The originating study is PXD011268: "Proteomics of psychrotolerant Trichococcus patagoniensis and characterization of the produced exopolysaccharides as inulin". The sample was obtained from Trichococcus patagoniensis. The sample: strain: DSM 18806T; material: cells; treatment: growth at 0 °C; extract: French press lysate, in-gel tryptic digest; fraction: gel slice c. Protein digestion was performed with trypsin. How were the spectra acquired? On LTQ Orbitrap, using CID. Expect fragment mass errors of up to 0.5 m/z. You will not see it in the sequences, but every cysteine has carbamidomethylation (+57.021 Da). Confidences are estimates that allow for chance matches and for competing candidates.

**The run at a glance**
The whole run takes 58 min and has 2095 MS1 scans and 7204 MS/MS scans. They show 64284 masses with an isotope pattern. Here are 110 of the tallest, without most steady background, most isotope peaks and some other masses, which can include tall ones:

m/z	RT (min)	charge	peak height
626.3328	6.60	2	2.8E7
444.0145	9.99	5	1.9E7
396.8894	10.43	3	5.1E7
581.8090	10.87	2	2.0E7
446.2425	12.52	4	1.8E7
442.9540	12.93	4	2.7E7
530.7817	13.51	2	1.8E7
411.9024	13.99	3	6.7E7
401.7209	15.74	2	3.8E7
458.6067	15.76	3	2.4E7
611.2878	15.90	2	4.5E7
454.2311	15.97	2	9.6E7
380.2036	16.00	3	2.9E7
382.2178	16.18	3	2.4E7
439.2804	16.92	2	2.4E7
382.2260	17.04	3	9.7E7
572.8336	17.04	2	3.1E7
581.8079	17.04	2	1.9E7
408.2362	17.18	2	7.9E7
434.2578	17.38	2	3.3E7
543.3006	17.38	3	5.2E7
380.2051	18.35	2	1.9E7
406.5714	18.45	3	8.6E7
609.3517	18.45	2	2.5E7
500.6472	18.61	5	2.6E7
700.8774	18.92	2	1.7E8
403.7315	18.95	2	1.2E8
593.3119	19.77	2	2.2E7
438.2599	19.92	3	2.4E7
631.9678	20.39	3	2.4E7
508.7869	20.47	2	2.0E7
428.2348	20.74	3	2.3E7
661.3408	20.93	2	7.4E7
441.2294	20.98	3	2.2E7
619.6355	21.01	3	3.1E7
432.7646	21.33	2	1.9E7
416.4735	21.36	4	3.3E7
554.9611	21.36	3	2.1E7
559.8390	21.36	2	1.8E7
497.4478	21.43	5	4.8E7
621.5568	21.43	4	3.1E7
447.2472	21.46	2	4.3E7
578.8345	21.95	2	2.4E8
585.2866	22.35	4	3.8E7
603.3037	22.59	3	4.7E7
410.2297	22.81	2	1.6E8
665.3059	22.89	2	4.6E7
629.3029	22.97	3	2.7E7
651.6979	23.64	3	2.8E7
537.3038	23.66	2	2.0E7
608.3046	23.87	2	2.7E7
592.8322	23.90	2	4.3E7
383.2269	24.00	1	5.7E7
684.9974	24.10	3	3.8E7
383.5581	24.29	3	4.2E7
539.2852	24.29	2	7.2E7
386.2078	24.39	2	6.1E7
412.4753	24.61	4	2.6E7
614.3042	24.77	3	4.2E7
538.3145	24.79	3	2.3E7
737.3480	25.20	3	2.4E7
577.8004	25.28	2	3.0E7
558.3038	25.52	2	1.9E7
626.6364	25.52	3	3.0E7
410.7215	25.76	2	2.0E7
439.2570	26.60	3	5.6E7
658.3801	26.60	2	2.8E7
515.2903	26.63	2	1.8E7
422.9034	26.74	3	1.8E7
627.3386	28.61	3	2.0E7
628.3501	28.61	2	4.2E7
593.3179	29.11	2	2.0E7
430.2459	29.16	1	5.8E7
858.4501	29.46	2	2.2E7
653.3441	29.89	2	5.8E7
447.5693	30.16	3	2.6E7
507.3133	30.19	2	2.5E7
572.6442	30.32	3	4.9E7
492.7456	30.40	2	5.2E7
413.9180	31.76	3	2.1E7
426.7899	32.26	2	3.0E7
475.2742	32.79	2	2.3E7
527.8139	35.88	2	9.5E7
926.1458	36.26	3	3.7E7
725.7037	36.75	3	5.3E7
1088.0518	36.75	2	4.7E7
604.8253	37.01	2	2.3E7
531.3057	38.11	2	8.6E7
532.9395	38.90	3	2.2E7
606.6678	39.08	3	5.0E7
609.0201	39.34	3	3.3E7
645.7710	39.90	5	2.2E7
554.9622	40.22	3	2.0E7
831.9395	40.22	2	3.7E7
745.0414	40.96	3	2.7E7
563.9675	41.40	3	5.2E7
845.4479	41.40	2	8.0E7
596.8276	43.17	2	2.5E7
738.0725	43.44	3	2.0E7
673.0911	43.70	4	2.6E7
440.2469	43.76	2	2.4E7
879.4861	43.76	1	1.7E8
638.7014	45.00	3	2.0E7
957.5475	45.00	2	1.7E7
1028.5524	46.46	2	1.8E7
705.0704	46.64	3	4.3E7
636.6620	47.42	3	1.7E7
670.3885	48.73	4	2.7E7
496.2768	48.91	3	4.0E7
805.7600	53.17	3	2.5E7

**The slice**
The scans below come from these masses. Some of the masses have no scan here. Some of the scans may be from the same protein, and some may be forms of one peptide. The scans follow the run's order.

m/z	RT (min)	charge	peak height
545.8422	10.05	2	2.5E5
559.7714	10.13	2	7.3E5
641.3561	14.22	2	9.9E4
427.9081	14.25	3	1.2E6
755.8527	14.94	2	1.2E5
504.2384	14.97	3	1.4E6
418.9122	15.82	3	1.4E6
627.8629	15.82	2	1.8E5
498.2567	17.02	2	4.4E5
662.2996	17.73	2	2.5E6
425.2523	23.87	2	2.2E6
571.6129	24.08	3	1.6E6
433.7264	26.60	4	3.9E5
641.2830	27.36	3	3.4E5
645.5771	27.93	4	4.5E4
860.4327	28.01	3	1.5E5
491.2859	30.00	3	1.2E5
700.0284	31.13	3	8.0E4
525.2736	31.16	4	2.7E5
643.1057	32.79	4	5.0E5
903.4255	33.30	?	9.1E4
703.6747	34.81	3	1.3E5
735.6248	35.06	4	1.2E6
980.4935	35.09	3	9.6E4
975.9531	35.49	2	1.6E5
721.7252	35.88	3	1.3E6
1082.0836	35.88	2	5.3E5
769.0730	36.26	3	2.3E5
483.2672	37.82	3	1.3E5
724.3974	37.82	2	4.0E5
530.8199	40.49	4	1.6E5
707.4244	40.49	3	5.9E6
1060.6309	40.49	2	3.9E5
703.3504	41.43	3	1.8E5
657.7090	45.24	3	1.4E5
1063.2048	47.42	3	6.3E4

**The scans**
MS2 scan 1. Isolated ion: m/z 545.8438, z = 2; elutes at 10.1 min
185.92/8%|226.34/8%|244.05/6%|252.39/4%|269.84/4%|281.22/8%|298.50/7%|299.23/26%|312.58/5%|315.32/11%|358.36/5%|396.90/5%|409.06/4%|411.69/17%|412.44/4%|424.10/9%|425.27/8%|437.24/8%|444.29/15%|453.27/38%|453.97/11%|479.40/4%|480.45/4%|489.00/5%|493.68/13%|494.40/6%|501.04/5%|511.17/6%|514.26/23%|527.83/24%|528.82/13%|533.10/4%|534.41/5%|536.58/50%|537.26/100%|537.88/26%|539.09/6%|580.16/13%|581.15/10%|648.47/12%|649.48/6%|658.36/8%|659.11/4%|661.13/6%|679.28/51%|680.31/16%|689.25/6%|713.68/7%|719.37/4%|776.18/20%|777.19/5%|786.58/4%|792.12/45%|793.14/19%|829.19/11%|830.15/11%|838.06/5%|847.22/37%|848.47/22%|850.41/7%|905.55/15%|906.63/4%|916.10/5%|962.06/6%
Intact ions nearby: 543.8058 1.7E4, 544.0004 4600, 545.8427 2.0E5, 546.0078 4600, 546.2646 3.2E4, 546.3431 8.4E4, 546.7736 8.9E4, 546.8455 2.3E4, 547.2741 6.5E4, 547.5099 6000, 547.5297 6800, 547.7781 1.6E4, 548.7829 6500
Ranking:
- NALIVHKAPK, probability 99%
Protein: ATP synthase subunit beta (atpD, A0A2T5IN88)
Ions assigned: 244.05 y(2); 580.16 y(5); 679.28 y(6); 792.12 y(7); 905.55 y(8); 453.27 y(8)²⁺; 185.92 b(2); 299.23 b(3); 511.17 b(5); 648.47 b(6); 776.18 b(7); 847.22 b(8); 424.10 b(8)²⁺; 536.58 precursor-H2O²⁺; 649.48 b(6) isotope; 680.31 y(6) isotope; 777.19 b(7) isotope; 793.14 y(7) isotope; 906.63 y(8) isotope

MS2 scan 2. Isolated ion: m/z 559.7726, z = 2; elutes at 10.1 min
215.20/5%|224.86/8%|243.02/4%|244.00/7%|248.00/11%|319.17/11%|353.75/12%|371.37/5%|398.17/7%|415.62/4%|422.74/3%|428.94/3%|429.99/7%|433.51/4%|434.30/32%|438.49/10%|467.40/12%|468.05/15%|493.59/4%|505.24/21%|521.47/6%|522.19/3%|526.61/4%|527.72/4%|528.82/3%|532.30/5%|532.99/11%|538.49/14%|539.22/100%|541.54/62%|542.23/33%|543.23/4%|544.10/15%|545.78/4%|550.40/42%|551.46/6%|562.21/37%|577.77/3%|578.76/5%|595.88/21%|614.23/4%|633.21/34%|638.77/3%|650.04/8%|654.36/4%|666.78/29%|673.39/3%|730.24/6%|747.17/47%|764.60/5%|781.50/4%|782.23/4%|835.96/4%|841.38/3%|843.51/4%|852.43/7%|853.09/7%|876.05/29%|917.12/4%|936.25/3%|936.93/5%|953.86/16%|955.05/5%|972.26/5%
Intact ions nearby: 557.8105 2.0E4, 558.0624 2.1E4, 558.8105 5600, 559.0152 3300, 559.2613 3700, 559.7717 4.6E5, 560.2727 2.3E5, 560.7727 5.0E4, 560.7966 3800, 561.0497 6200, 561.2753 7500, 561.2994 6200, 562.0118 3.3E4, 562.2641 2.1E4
Ranking:
- ELENAGADATK, probability 99%
Protein: GMP reductase (guaC, A0A2T5IK28)
Ions assigned: 248.00 y(2); 319.17 y(3); 434.30 y(4); 505.24 y(5); 562.21 y(6); 633.21 y(7); 747.17 y(8); 876.05 y(9); 438.49 y(9)²⁺; 243.02 b(2); 614.23 b(6); 544.10 y(6)-H2O; 730.24 y(8)-NH3; 224.86 b(2)-H2O; 468.05 b(4)-H2O; 539.22 b(5)-H2O; 782.23 b(8)-H2O; 215.20 a(2); 550.40 precursor-H2O²⁺

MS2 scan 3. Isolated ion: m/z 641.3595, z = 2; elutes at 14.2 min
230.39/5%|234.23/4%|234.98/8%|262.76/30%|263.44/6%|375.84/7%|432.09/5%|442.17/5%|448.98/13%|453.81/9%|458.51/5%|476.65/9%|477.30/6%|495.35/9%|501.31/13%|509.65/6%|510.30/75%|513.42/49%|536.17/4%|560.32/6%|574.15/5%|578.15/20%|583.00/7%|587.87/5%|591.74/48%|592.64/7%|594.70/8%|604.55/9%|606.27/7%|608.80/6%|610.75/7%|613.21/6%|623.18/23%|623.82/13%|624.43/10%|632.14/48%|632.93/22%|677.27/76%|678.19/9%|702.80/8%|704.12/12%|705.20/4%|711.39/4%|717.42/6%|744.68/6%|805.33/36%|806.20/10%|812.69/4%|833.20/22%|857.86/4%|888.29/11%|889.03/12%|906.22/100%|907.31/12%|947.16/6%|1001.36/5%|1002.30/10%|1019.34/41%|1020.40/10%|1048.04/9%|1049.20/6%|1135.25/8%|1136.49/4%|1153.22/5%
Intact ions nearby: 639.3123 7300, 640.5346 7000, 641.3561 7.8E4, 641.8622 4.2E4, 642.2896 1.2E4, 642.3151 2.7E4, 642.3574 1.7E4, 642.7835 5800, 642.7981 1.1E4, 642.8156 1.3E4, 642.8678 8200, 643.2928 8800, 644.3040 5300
Ranking:
- VYITKVENTSK, probability 99%
Protein: Transcription termination/antitermination protein NusA (nusA, A0A2T5IK92)
Ions assigned: 448.98 y(4); 578.15 y(5); 677.27 y(6); 805.33 y(7); 906.22 y(8); 453.81 y(8)²⁺; 1019.34 y(9); 510.30 y(9)²⁺; 591.74 y(10)²⁺; 262.76 b(2); 375.84 b(3); 704.12 b(6); 833.20 b(7); 947.16 b(8); 1135.25 b(10); 432.09 y(4)-NH3; 888.29 y(8)-H2O; 1001.36 y(9)-H2O; 1002.30 y(9)-NH3; 234.98 a(2); 632.14 precursor-H2O²⁺; 678.19 y(6) isotope; 705.20 b(6) isotope; 806.20 y(7) isotope; 907.31 y(8) isotope; 1020.40 y(9) isotope

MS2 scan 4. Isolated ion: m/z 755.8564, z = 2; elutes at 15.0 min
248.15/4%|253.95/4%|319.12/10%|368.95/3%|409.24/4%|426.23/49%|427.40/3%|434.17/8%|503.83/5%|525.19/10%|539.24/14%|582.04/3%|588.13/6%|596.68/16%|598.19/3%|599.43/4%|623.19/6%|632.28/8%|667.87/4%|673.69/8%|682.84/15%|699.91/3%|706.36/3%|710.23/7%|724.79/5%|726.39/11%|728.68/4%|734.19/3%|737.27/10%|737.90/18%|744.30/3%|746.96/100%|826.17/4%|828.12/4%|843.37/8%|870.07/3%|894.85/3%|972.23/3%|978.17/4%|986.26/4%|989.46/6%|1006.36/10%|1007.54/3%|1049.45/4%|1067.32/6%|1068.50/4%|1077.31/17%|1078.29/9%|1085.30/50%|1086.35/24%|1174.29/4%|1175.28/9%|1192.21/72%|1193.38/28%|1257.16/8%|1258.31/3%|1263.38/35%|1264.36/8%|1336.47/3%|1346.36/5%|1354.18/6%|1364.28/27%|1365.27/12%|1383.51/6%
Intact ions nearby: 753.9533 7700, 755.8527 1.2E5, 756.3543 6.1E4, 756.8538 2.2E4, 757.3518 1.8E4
Ranking:
- RPGDVGTCYADATK, probability 99%
Protein: UDP-glucose 4-epimerase (C8U37_102143, A0A2T5IQG9)
Ions assigned: 248.15 y(2); 319.12 y(3); 434.17 y(4); 828.12 y(7); 986.26 y(9); 1085.30 y(10); 1257.16 y(12); 253.95 b(2); 426.23 b(4); 525.19 b(5); 582.04 b(6); 843.37 b(8); 1006.36 b(9); 1077.31 b(10); 539.24 b(10)²⁺; 1192.21 b(11); 596.68 b(11)²⁺; 1263.38 b(12); 632.28 b(12)²⁺; 1364.28 b(13); 682.84 b(13)²⁺; 1067.32 y(10)-H2O; 409.24 b(4)-NH3; 826.17 b(8)-NH3; 1174.29 b(11)-H2O; 1175.28 b(11)-NH3; 1346.36 b(13)-H2O; 746.96 precursor-H2O²⁺; 427.40 b(4) isotope; 1007.54 b(9) isotope; 1068.50 y(10)-H2O isotope; 1078.29 b(10) isotope; 1086.35 y(10) isotope; 1193.38 b(11) isotope; 1258.31 y(12) isotope; 1264.36 b(12) isotope; 1365.27 b(13) isotope

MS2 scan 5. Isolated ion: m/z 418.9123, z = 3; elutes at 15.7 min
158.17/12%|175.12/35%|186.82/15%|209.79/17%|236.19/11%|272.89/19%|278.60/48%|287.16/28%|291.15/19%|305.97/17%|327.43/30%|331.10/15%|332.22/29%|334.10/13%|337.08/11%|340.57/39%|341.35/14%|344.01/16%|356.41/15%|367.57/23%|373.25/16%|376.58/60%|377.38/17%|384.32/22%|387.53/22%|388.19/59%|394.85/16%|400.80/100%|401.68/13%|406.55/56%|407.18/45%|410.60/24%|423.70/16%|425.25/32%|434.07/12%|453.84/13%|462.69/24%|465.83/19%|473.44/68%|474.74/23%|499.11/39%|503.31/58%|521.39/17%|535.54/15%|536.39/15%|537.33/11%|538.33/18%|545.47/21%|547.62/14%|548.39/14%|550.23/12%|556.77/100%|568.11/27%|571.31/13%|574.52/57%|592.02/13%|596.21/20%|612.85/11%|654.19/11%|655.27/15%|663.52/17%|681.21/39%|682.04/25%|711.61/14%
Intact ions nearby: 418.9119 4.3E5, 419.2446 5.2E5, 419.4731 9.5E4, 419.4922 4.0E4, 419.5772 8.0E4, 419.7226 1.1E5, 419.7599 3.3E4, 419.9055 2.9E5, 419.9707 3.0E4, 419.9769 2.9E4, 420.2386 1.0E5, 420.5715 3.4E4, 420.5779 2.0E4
Ranking:
- AASKPIIADGGVR, probability 99%
Protein: GMP reductase (guaC, A0A2T5IK28)
Ions assigned: 175.12 y(1); 331.10 y(3); 388.19 y(4); 503.31 y(5); 574.52 y(6); 400.80 y(8)²⁺; 556.77 y(11)²⁺; 376.58 b(8)²⁺; 462.69 b(10)²⁺

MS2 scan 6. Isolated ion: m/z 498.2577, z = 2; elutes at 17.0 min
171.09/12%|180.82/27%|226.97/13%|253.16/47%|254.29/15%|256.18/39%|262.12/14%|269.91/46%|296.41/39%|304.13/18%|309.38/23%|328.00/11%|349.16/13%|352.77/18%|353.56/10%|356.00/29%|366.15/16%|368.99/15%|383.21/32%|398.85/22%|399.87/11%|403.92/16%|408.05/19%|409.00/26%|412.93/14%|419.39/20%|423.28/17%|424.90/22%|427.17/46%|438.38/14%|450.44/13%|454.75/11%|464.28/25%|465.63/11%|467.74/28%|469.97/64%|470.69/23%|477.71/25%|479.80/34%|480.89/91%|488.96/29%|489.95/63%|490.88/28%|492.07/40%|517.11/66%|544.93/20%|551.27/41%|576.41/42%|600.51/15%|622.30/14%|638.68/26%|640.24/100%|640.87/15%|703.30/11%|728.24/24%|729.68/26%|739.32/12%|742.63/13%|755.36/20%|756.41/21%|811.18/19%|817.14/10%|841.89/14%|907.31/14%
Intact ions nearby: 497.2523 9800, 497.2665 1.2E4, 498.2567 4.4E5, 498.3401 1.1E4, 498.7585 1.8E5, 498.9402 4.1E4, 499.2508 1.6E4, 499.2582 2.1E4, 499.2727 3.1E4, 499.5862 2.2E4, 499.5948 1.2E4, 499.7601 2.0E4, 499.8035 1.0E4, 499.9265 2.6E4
Ranking: no peptide assigned

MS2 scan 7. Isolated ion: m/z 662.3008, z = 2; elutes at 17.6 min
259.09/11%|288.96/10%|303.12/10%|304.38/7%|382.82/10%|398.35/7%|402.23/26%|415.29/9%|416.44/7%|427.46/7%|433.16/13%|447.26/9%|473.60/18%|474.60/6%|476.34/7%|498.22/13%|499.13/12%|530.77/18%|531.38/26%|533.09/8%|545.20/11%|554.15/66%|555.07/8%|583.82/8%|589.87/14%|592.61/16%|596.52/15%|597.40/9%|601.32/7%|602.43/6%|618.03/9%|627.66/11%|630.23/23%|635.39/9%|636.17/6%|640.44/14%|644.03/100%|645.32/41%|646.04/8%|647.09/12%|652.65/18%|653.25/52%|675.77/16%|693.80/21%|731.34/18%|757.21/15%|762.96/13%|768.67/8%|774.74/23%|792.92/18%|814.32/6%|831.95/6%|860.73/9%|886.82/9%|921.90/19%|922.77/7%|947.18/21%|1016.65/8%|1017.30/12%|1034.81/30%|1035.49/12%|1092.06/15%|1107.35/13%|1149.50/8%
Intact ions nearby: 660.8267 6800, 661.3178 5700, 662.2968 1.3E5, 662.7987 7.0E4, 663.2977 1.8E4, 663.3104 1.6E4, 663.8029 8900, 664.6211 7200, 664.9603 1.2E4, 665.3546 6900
Ranking:
- SECDTTVELGGR, probability 99%
Protein: GMP reductase (guaC, A0A2T5IK28)
Ions assigned: 288.96 y(3); 630.23 y(6); 731.34 y(7); 947.18 y(9); 1107.35 y(10); 554.15 y(10)²⁺; 693.80 b(6); 792.92 b(7); 921.90 b(8); 1092.06 b(10); 814.32 y(8)-H2O; 1017.30 b(9)-H2O; 653.25 precursor-H2O²⁺; 922.77 b(8) isotope

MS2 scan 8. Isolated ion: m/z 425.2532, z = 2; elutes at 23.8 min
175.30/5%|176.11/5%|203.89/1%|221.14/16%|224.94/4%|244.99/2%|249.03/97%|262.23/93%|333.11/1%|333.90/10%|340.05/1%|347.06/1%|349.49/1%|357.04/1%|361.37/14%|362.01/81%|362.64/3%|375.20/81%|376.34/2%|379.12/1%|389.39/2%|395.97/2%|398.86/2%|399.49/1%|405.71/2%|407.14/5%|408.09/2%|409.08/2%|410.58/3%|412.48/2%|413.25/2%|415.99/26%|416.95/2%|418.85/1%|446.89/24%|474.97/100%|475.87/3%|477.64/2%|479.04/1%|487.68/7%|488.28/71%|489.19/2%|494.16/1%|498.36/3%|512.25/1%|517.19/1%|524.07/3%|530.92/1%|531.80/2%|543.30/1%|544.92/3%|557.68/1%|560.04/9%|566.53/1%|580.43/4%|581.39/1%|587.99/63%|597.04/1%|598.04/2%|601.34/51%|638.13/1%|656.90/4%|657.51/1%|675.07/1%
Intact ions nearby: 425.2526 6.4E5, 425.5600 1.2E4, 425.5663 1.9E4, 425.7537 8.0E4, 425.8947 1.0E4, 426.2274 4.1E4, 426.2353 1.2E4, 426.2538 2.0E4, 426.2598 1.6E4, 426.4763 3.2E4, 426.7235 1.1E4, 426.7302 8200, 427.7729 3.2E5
Ranking: unidentified

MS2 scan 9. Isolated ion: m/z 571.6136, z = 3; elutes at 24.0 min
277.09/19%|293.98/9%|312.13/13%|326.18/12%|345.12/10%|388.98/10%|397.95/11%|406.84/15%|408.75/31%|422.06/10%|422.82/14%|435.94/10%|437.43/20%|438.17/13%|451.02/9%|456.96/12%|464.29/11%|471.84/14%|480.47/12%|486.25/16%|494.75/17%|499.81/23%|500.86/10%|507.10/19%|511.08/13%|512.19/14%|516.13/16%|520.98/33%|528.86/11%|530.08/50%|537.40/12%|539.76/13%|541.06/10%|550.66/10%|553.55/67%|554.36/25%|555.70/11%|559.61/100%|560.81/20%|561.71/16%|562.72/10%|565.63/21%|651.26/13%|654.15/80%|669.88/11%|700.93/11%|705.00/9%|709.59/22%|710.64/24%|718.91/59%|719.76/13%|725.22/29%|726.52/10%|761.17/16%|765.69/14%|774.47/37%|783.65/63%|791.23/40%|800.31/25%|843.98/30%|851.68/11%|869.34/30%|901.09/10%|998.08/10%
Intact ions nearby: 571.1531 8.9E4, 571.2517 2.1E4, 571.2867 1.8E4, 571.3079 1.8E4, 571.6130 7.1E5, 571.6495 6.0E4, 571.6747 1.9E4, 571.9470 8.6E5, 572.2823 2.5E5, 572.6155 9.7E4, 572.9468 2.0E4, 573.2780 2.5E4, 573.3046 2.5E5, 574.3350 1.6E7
Ranking:
- LYKEYFGSASEYQK, probability 99%
Protein: GMP reductase (guaC, A0A2T5IK28)
Ions assigned: 438.17 y(3); 654.15 y(5); 725.22 y(6); 406.84 y(7)²⁺; 869.34 y(8); 718.91 y(12)²⁺; 800.31 y(13)²⁺; 277.09 b(2); 422.82 b(6)²⁺; 494.75 b(8)²⁺; 530.08 b(9)²⁺; 783.65 b(13)²⁺

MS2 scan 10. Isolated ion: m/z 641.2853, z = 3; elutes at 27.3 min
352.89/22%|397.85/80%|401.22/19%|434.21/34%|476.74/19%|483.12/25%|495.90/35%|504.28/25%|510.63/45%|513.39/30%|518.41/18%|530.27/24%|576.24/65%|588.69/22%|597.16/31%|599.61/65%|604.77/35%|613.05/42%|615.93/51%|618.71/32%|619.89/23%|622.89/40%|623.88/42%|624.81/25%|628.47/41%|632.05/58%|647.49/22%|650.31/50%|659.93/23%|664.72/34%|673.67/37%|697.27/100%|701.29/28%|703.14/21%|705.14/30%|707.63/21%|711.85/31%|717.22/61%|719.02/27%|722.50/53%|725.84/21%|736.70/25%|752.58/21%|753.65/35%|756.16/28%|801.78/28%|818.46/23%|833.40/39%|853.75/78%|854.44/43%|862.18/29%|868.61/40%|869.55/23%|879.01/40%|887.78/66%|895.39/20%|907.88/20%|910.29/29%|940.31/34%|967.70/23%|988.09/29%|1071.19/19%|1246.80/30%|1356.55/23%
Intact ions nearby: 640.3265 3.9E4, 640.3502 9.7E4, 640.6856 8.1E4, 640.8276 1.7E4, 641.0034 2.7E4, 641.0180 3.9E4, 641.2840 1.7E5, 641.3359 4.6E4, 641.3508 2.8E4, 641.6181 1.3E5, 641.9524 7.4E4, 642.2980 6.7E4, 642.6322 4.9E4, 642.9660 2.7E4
Ranking:
- EGNDLYHEMQESGVGEK, probability 99%
Protein: ATP synthase subunit beta (atpD, A0A2T5IN88)
Ions assigned: 576.24 y(6); 705.14 y(7); 833.40 y(8); 483.12 y(9)²⁺; 615.93 y(11)²⁺; 697.27 y(12)²⁺; 753.65 y(13)²⁺; 868.61 y(15)²⁺; 673.67 b(11)²⁺; 717.22 b(12)²⁺

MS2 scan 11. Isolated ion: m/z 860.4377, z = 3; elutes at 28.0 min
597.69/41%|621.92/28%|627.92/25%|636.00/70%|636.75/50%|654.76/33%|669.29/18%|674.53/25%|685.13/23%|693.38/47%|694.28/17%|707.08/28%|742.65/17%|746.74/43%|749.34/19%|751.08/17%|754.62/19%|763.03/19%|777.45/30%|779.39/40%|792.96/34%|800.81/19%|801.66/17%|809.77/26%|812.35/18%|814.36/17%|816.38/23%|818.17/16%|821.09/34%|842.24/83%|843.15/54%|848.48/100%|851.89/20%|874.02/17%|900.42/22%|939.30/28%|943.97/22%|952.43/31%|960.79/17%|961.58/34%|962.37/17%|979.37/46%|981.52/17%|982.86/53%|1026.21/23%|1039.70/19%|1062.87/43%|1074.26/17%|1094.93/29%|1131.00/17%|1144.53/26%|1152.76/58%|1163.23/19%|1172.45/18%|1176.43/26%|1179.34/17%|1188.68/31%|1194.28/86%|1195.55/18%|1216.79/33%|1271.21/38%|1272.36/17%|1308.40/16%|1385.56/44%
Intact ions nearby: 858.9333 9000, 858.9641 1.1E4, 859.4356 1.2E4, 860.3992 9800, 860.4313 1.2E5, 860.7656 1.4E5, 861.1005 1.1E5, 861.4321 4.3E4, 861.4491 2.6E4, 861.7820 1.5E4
Ranking:
- ALQAYREEPNVNPASSTETFVAGK, probability 99%
Protein: Glucose-6-phosphate 1-dehydrogenase (zwf, A0A2T5ILC9)
Ions assigned: 751.08 y(7); 939.30 y(9); 1026.21 y(10); 1194.28 y(12); 597.69 y(12)²⁺; 1308.40 y(13); 654.76 y(13)²⁺; 809.77 y(16)²⁺; 1172.45 b(10); 1385.56 b(12); 693.38 b(12)²⁺; 777.45 b(14)²⁺; 821.09 b(15)²⁺; 979.37 b(18)²⁺; 1152.76 b(21)²⁺; 1188.68 b(22)²⁺; 1216.79 b(23)²⁺

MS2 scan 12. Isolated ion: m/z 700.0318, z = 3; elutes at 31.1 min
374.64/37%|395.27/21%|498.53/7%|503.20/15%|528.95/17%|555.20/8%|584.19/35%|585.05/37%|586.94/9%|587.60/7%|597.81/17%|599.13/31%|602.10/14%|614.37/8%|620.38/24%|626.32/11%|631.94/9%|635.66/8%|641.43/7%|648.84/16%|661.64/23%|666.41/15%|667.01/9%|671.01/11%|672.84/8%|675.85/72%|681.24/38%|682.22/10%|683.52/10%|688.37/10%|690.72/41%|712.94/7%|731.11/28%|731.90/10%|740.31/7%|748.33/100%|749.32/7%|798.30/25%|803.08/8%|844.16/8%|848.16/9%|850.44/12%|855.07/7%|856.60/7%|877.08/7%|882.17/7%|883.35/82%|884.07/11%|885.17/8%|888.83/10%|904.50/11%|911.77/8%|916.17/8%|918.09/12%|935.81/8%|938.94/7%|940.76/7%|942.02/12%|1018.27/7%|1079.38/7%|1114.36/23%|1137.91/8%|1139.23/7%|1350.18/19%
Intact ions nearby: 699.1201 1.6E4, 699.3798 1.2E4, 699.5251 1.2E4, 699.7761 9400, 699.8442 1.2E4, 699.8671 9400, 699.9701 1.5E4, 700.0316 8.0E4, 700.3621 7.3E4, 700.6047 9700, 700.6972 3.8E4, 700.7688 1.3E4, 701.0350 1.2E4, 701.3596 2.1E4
Ranking:
- GFKGIVEGKYDGVPEEAFR, probability 99%
Protein: ATP synthase subunit beta (atpD, A0A2T5IN88)
Ions assigned: 748.33 y(6); 374.64 y(6)²⁺; 904.50 y(8); 798.30 y(14)²⁺; 855.07 y(15)²⁺; 883.35 y(16)²⁺; 631.94 y(17)³⁺; 681.24 y(18)³⁺; 503.20 b(5); 602.10 b(6); 1079.38 b(10); 597.81 b(11)²⁺; 626.32 b(12)²⁺; 675.85 b(13)²⁺; 888.83 b(17)²⁺; 584.19 b(6)-H2O; 731.11 b(7) or y(6)-NH3; 749.32 y(6) isotope

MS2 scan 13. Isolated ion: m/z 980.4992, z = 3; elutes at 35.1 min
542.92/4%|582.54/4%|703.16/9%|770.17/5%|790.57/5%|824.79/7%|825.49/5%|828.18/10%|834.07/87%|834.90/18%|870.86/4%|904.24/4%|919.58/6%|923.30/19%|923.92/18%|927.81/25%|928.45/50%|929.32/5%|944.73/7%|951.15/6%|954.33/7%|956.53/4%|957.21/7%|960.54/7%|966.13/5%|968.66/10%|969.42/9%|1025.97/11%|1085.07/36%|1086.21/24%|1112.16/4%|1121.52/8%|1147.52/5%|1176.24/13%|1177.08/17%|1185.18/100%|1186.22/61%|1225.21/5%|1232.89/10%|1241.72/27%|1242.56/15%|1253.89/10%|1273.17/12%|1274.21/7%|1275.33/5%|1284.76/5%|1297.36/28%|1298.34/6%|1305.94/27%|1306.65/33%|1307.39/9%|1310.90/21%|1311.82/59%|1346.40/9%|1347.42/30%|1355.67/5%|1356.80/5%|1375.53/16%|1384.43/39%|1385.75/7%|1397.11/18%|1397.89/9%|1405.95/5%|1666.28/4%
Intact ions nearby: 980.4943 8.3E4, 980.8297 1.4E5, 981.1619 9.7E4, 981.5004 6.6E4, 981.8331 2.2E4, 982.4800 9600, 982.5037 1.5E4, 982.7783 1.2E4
Compared with scan 4, the neutral mass is about 1428.78 Da heavier. Moved by the same mass, divided by the ion's charge: scan 4's b(10)²⁺ to 1253.89 (b(23)²⁺ here), b(11)²⁺ to 1310.90 (b(24)²⁺ here), b(13)²⁺ to 1397.11 (b(26)²⁺ here).
Ranking:
- ATGVEIPYTIIDRRPGDVGTCYADATK, probability 99%
Protein: UDP-glucose 4-epimerase (C8U37_102143, A0A2T5IQG9)
Ions assigned: 834.07 y(15)²⁺; 1185.18 y(21)²⁺; 790.57 y(21)³⁺; 1241.72 y(22)²⁺; 1305.94 y(23)²⁺; 1355.67 y(24)²⁺; 1384.43 y(25)²⁺; 923.30 y(25)³⁺; 928.45 b(17)²⁺; 1253.89 b(23)²⁺; 1310.90 b(24)²⁺; 1397.11 b(26)²⁺; 1176.24 y(21)-H2O²⁺; 1232.89 y(22)-H2O²⁺; 1297.36 y(23)-H2O²⁺; 968.66 b(18)-H2O²⁺; 828.18 y(7) or y(22)³⁺; 1375.53 y(25)-H2O²⁺ or y(25)-NH3²⁺

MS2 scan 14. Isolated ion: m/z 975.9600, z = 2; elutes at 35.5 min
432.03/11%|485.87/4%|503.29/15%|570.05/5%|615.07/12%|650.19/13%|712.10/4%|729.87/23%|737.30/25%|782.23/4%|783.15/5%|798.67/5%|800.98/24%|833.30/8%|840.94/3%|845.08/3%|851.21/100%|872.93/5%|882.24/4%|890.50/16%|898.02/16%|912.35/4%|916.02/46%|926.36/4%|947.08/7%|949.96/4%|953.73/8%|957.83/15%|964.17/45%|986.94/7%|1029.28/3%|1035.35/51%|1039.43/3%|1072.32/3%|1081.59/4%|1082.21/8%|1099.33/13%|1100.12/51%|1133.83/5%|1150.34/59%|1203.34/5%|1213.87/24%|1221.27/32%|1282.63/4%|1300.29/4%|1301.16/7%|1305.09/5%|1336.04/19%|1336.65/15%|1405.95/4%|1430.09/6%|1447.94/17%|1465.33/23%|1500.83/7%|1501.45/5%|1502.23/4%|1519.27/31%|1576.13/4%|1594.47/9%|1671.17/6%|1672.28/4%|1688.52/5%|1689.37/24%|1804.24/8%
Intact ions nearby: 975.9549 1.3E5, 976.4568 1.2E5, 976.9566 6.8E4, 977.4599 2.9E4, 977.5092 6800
Ranking:
- VAADEEDADAINSFAGLDK, probability 99%
Protein: Transcription termination/antitermination protein NusA (nusA, A0A2T5IK92)
Ions assigned: 432.03 y(4); 503.29 y(5); 650.19 y(6); 737.30 y(7); 851.21 y(8); 964.17 y(9); 1035.35 y(10); 1150.34 y(11); 1221.27 y(12); 1336.65 y(13); 1465.33 y(14); 1594.47 y(15); 890.50 y(17)²⁺; 926.36 y(18)²⁺; 485.87 b(5); 615.07 b(6); 729.87 b(7); 800.98 b(8); 916.02 b(9); 986.94 b(10); 1100.12 b(11); 1301.16 b(13); 1519.27 b(15); 1689.37 b(17); 947.08 y(9)-NH3; 1203.34 y(12)-H2O; 712.10 b(7)-H2O; 783.15 b(8)-H2O; 898.02 b(9)-H2O; 1082.21 b(11)-H2O; 1501.45 b(15)-H2O

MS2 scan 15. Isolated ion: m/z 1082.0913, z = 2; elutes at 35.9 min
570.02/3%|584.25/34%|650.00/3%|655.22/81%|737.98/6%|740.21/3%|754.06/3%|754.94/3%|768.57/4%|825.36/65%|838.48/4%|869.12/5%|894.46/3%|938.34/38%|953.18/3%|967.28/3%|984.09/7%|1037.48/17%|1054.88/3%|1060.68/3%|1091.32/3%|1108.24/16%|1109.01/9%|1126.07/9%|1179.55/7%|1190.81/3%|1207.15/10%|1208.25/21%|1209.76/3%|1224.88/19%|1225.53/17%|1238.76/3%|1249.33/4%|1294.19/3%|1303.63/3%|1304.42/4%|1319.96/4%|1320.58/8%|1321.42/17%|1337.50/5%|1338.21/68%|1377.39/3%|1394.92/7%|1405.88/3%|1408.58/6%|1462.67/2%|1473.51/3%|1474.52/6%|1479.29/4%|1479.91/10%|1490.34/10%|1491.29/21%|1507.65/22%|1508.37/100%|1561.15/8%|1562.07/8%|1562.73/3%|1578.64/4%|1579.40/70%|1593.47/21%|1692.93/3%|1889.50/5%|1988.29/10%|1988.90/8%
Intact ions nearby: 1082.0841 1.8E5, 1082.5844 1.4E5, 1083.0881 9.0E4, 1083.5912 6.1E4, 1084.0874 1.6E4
Ranking:
- GAINDVNANDAAVIGIAPNVVR, probability 99%
Protein: Putative hemin transport system permease protein HrtB (C8U37_1076, A0A2T5ILE9)
Ions assigned: 584.25 y(5); 655.22 y(6); 825.36 y(8); 938.34 y(9); 1037.48 y(10); 1179.55 y(12); 1408.58 y(14); 1479.91 y(15); 740.21 y(15)²⁺; 1593.47 y(16); 1692.93 y(17); 570.02 b(6); 869.12 b(9); 984.09 b(10); 1126.07 b(12); 1225.53 b(13); 1338.21 b(14); 1508.37 b(16); 1579.40 b(17); 1988.90 b(21); 1091.32 y(11)-NH3; 1462.67 y(15)-NH3; 737.98 b(8)-NH3; 967.28 b(10)-NH3; 1208.25 b(13)-NH3; 1320.58 b(14)-H2O; 1321.42 b(14)-NH3; 1377.39 b(15)-H2O; 1562.73 b(17)-NH3; 1108.24 b(12)-H2O or y(11)

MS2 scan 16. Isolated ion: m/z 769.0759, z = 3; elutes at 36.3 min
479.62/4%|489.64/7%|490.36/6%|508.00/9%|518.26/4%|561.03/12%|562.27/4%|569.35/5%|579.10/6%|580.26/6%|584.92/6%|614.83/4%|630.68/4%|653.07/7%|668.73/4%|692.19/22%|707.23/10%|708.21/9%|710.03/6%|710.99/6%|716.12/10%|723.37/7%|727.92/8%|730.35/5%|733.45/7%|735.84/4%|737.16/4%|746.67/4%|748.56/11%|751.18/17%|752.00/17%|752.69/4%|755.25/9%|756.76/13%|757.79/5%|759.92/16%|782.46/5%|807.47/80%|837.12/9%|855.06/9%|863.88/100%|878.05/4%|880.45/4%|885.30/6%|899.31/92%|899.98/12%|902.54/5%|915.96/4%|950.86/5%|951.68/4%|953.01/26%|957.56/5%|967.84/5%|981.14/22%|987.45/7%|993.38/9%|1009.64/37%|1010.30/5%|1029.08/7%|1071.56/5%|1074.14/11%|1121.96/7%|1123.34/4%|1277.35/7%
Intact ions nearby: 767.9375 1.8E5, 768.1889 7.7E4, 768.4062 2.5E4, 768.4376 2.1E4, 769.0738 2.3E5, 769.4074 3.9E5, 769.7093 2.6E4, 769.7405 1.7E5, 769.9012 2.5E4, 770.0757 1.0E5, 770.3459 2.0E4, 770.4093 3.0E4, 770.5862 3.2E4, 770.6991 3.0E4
Ranking:
- GTEGYAISPETAGNKVDLELLK, probability 90%
Protein: Putative peptidoglycan binding protein (C8U37_11755, A0A2T5IF40)
Ions assigned: 957.56 y(8); 807.47 y(15)²⁺; 863.88 y(16)²⁺; 899.31 y(17)²⁺; 981.14 y(18)²⁺; 1009.64 y(19)²⁺; 1074.14 y(20)²⁺; 508.00 b(5); 579.10 b(6); 692.19 b(7); 902.54 b(18)²⁺; 855.06 y(16)-H2O²⁺; 987.45 b(10)-H2O; 837.12 b(17)-H2O²⁺

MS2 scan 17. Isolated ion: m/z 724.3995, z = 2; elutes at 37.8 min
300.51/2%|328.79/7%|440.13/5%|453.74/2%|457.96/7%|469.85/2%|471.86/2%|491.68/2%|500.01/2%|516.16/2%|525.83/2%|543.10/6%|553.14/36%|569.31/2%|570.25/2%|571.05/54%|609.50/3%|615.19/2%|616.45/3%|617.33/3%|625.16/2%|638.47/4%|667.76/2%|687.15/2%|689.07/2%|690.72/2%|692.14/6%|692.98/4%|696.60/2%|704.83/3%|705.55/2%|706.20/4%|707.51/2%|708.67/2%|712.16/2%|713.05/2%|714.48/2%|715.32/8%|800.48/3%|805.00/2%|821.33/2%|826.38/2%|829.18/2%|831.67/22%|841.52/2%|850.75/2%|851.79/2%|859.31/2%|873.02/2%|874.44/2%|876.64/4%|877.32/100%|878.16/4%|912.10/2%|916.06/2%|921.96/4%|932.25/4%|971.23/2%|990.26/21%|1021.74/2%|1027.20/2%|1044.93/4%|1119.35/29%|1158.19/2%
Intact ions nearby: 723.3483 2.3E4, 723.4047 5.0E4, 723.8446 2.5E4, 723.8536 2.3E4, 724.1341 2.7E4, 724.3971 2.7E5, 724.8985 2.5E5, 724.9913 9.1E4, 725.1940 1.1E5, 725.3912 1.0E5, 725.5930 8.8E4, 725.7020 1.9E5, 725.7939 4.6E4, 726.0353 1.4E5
Ranking:
- ATGVEIPYTIIDR, probability 99%
Protein: UDP-glucose 4-epimerase (C8U37_102143, A0A2T5IQG9)
Ions assigned: 516.16 y(4); 877.32 y(7); 990.26 y(8); 1119.35 y(9); 457.96 b(5); 571.05 b(6); 932.25 b(9); 859.31 y(7)-H2O; 440.13 b(5)-H2O; 553.14 b(6)-H2O; 1027.20 b(10)-H2O; 543.10 a(6); 878.16 y(7) isotope

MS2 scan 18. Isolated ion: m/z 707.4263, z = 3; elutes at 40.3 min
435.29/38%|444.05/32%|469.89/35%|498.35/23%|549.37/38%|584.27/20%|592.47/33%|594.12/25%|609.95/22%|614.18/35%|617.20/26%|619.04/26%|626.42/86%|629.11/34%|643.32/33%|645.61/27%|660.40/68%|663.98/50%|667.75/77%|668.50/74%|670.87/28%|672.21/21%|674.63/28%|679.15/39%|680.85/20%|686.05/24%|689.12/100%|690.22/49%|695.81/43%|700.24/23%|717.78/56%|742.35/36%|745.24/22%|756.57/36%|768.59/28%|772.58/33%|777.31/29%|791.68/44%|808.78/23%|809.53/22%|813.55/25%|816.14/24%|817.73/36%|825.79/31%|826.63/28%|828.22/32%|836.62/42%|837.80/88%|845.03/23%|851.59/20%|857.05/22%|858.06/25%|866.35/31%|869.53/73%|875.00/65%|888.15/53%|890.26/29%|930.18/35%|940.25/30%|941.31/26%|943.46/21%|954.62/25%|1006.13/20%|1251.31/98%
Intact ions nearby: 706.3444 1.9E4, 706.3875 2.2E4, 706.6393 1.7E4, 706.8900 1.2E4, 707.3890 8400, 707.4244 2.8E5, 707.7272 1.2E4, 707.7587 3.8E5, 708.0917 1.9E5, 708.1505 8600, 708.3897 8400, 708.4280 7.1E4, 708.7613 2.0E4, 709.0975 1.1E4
Ranking:
- GLTVVDTGAPIKVPVGLGTLGR, probability 90%
Protein: ATP synthase subunit beta (atpD, A0A2T5IN88)
Ions assigned: 689.12 y(14)²⁺; 717.78 y(15)²⁺; 768.59 y(16)²⁺; 825.79 y(17)²⁺; 469.89 b(5); 686.05 b(7); 1251.31 b(13); 626.42 b(13)²⁺; 674.63 b(14)²⁺; 809.53 b(17)²⁺; 837.80 b(18)²⁺; 888.15 b(19)²⁺; 617.20 b(13)-H2O²⁺ or y(19)³⁺

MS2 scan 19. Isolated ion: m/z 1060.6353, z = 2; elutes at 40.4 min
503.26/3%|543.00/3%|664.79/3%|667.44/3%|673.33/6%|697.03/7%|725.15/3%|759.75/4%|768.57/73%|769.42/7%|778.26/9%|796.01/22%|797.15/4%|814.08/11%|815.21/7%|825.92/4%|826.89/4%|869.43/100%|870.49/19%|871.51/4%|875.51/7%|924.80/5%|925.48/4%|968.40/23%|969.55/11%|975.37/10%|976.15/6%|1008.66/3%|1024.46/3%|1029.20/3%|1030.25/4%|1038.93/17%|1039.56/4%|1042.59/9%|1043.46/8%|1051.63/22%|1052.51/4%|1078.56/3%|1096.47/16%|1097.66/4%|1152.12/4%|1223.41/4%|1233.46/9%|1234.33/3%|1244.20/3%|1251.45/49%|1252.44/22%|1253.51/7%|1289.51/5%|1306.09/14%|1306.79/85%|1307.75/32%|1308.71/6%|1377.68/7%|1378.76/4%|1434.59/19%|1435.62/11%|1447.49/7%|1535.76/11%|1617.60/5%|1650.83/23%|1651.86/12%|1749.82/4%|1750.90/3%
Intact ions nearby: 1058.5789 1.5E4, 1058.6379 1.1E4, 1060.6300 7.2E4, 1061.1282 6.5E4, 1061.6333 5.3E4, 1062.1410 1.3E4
The same neutral mass as scan 18, in a different charge state and at about the same time. Recurring here: scan 18's b(13), y(16)²⁺ and y(17)²⁺.
Ranking:
- GLTVVDTGAPIKVPVGLGTLGR, probability 99%
Protein: ATP synthase subunit beta (atpD, A0A2T5IN88)
Ions assigned: 503.26 y(5); 673.33 y(7); 869.43 y(9); 968.40 y(10); 1096.47 y(11); 1306.79 y(13); 1377.68 y(14); 1434.59 y(15); 1535.76 y(16); 768.57 y(16)²⁺; 1650.83 y(17); 825.92 y(17)²⁺; 1749.82 y(18); 875.51 y(18)²⁺; 924.80 y(19)²⁺; 975.37 y(20)²⁺; 814.08 b(9); 1024.46 b(11); 1251.45 b(13); 1447.49 b(15); 1617.60 b(17); 1078.56 y(11)-H2O; 725.15 b(8)-H2O; 796.01 b(9)-H2O; 1233.46 b(13)-H2O; 1051.63 precursor-H2O²⁺; 797.15 b(9)-H2O isotope; 815.21 b(9) isotope; 870.49 y(9) isotope; 969.55 y(10) isotope; 1097.66 y(11) isotope; 1234.33 b(13)-H2O isotope; 1252.44 b(13) isotope; 1307.75 y(13) isotope; 1378.76 y(14) isotope; 1435.62 y(15) isotope; 1651.86 y(17) isotope; 1750.90 y(18) isotope

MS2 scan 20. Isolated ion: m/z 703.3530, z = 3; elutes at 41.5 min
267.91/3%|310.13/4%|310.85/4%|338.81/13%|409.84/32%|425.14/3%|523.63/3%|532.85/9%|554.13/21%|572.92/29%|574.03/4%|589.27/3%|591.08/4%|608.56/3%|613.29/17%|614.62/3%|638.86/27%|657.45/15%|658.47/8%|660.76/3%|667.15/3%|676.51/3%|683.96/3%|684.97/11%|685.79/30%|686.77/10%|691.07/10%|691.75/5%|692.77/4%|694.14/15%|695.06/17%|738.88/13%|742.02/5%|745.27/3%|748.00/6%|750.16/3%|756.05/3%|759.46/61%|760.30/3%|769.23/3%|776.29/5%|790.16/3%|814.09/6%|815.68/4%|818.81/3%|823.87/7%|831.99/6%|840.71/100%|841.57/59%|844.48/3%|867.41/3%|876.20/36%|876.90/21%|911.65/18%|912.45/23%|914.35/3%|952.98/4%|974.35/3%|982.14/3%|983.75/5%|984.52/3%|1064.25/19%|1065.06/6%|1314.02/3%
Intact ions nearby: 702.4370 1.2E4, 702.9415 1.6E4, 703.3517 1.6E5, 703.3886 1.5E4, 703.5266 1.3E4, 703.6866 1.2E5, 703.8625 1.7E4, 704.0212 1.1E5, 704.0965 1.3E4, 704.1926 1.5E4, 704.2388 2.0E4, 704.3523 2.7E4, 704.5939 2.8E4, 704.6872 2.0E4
Ranking:
- EGVAAYLQGLSDKYSTYSR, probability 99%
Protein: Putative peptidoglycan binding protein (C8U37_11755, A0A2T5IF40)
Ions assigned: 425.14 y(3); 613.29 y(5); 776.29 y(6); 554.13 y(9)²⁺; 638.86 y(11)²⁺; 759.46 y(13)²⁺; 840.71 y(14)²⁺; 876.20 y(15)²⁺; 912.45 y(16)²⁺; 694.14 y(12)-H2O²⁺ or y(12)-NH3²⁺

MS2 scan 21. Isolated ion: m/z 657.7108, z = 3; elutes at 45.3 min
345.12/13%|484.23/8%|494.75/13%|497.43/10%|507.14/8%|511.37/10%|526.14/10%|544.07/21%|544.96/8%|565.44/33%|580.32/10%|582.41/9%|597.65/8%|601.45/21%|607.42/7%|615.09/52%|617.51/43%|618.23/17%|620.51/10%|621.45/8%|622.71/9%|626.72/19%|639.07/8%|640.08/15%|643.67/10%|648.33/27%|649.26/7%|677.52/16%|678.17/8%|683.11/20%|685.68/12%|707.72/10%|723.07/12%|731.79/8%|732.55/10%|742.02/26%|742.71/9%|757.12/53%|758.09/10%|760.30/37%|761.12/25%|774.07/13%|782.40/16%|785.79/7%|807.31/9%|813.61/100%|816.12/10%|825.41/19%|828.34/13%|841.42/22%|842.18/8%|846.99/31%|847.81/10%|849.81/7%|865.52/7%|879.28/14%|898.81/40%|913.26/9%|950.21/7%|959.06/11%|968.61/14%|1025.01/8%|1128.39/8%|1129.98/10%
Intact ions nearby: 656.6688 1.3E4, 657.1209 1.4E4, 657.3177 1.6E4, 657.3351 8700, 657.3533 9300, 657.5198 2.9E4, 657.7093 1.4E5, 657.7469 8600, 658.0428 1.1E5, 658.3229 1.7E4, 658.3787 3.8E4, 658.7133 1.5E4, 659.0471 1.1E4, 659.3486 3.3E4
Ranking:
- RVDIPSYEVAVGQVIGLR, probability 99%
Protein: Small ribosomal subunit protein uS4 (rpsD, A0A2T5IR70)
Ions assigned: 345.12 y(3); 841.42 y(8); 484.23 b(4); 565.44 b(10)²⁺; 615.09 b(11)²⁺; 707.72 b(13)²⁺; 757.12 b(14)²⁺; 813.61 b(15)²⁺; 898.81 b(17)²⁺

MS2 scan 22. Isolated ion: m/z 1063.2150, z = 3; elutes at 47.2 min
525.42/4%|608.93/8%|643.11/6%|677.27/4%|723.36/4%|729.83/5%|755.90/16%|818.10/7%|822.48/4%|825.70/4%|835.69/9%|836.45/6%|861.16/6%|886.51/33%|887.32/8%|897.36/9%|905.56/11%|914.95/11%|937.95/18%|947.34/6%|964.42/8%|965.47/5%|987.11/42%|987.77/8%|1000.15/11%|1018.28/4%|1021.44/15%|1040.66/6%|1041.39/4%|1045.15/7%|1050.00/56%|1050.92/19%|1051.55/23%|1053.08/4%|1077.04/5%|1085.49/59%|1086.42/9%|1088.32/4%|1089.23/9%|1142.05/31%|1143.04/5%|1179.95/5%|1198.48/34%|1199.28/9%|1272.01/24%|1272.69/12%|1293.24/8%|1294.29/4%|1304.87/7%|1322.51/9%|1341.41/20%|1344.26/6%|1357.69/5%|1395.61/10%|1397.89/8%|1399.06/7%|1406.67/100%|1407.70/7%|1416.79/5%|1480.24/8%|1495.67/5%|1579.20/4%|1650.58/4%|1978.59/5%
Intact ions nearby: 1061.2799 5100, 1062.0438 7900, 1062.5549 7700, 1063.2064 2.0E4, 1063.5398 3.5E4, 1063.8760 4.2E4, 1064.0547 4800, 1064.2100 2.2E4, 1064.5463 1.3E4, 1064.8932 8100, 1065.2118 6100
Ranking:
- EVM(ox)PATFLIAGNVGTPEAVRELENAGADATK, probability 90%
Protein: GMP reductase (guaC, A0A2T5IK28)
Ions assigned: 525.42 y(15)³⁺; 835.69 y(16)²⁺; 886.51 y(17)²⁺; 914.95 y(18)²⁺; 964.42 y(19)²⁺; 1021.44 y(20)²⁺; 1050.00 y(21)²⁺; 1085.49 y(22)²⁺; 1142.05 y(23)²⁺; 1198.48 y(24)²⁺; 1272.01 y(25)²⁺; 1322.51 y(26)²⁺; 1406.67 y(28)²⁺; 1480.24 y(29)²⁺; 987.11 y(29)³⁺; 905.56 b(8); 1416.79 b(14); 755.90 y(23)-H2O³⁺; 1397.89 y(28)-H2O²⁺; 1304.87 b(25)-H2O²⁺

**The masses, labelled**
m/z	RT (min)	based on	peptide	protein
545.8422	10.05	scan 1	NALIVHKAPK	atpD
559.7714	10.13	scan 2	ELENAGADATK	guaC
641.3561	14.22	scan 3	VYITKVENTSK	nusA
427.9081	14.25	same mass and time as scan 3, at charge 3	VYITKVENTSK	nusA
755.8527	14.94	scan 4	RPGDVGTCYADATK	UDP-glucose 4-epimerase (A0A2T5IQG9)
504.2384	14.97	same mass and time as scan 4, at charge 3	RPGDVGTCYADATK	UDP-glucose 4-epimerase (A0A2T5IQG9)
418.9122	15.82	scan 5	AASKPIIADGGVR	guaC
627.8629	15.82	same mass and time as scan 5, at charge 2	AASKPIIADGGVR	guaC
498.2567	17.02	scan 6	unknown	-
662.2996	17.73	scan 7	SECDTTVELGGR	guaC
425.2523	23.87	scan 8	unknown	-
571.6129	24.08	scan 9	LYKEYFGSASEYQK	guaC
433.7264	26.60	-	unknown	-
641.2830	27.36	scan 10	EGNDLYHEMQESGVGEK	atpD
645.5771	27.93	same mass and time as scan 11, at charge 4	ALQAYREEPNVNPASSTETFVAGK	zwf
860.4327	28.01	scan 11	ALQAYREEPNVNPASSTETFVAGK	zwf
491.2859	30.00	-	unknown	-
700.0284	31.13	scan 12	GFKGIVEGKYDGVPEEAFR	atpD
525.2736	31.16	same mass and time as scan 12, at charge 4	GFKGIVEGKYDGVPEEAFR	atpD
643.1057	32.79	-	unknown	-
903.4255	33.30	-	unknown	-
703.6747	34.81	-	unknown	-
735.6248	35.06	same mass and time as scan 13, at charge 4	ATGVEIPYTIIDRRPGDVGTCYADATK	UDP-glucose 4-epimerase (A0A2T5IQG9)
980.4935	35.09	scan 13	ATGVEIPYTIIDRRPGDVGTCYADATK	UDP-glucose 4-epimerase (A0A2T5IQG9)
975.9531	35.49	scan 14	VAADEEDADAINSFAGLDK	nusA
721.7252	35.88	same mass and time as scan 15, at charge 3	GAINDVNANDAAVIGIAPNVVR	Putative hemin transport system permease protein HrtB (A0A2T5ILE9)
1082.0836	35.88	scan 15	GAINDVNANDAAVIGIAPNVVR	Putative hemin transport system permease protein HrtB (A0A2T5ILE9)
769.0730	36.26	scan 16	GTEGYAISPETAGNKVDLELLK	Putative peptidoglycan binding protein (A0A2T5IF40)
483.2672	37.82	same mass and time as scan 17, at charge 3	ATGVEIPYTIIDR	UDP-glucose 4-epimerase (A0A2T5IQG9)
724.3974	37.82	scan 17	ATGVEIPYTIIDR	UDP-glucose 4-epimerase (A0A2T5IQG9)
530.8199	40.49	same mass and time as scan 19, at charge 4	GLTVVDTGAPIKVPVGLGTLGR	atpD
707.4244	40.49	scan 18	GLTVVDTGAPIKVPVGLGTLGR	atpD
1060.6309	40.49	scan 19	GLTVVDTGAPIKVPVGLGTLGR	atpD
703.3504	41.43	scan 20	EGVAAYLQGLSDKYSTYSR	Putative peptidoglycan binding protein (A0A2T5IF40)
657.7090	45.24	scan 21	RVDIPSYEVAVGQVIGLR	rpsD
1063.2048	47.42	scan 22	EVM(ox)PATFLIAGNVGTPEAVRELENAGADATK	guaC

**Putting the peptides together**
- Scans 1, 10, 12, 18 and 19: 4 peptides of ATP synthase subunit beta (atpD, A0A2T5IN88). These scans cover residues 29-38, 75-96, 196-212 and 438-456 of its 477 residues.
- Scans 2, 5, 7, 9 and 22: 5 peptides of GMP reductase (guaC, A0A2T5IK28). These scans cover residues 22-33, 135-165, 198-210 and 249-262 of its 343 residues.
- Scans 3 and 14: 2 peptides of Transcription termination/antitermination protein NusA (nusA, A0A2T5IK92). These scans cover residues 180-190 and 355-373 of its 433 residues.
- Scans 4, 13 and 17: 3 peptides of UDP-glucose 4-epimerase (C8U37_102143, A0A2T5IQG9). These scans cover residues 278-304 of its 337 residues.
- Scans 16 and 20: 2 peptides of Putative peptidoglycan binding protein (C8U37_11755, A0A2T5IF40). These scans cover residues 151-172 and 252-270 of its 458 residues.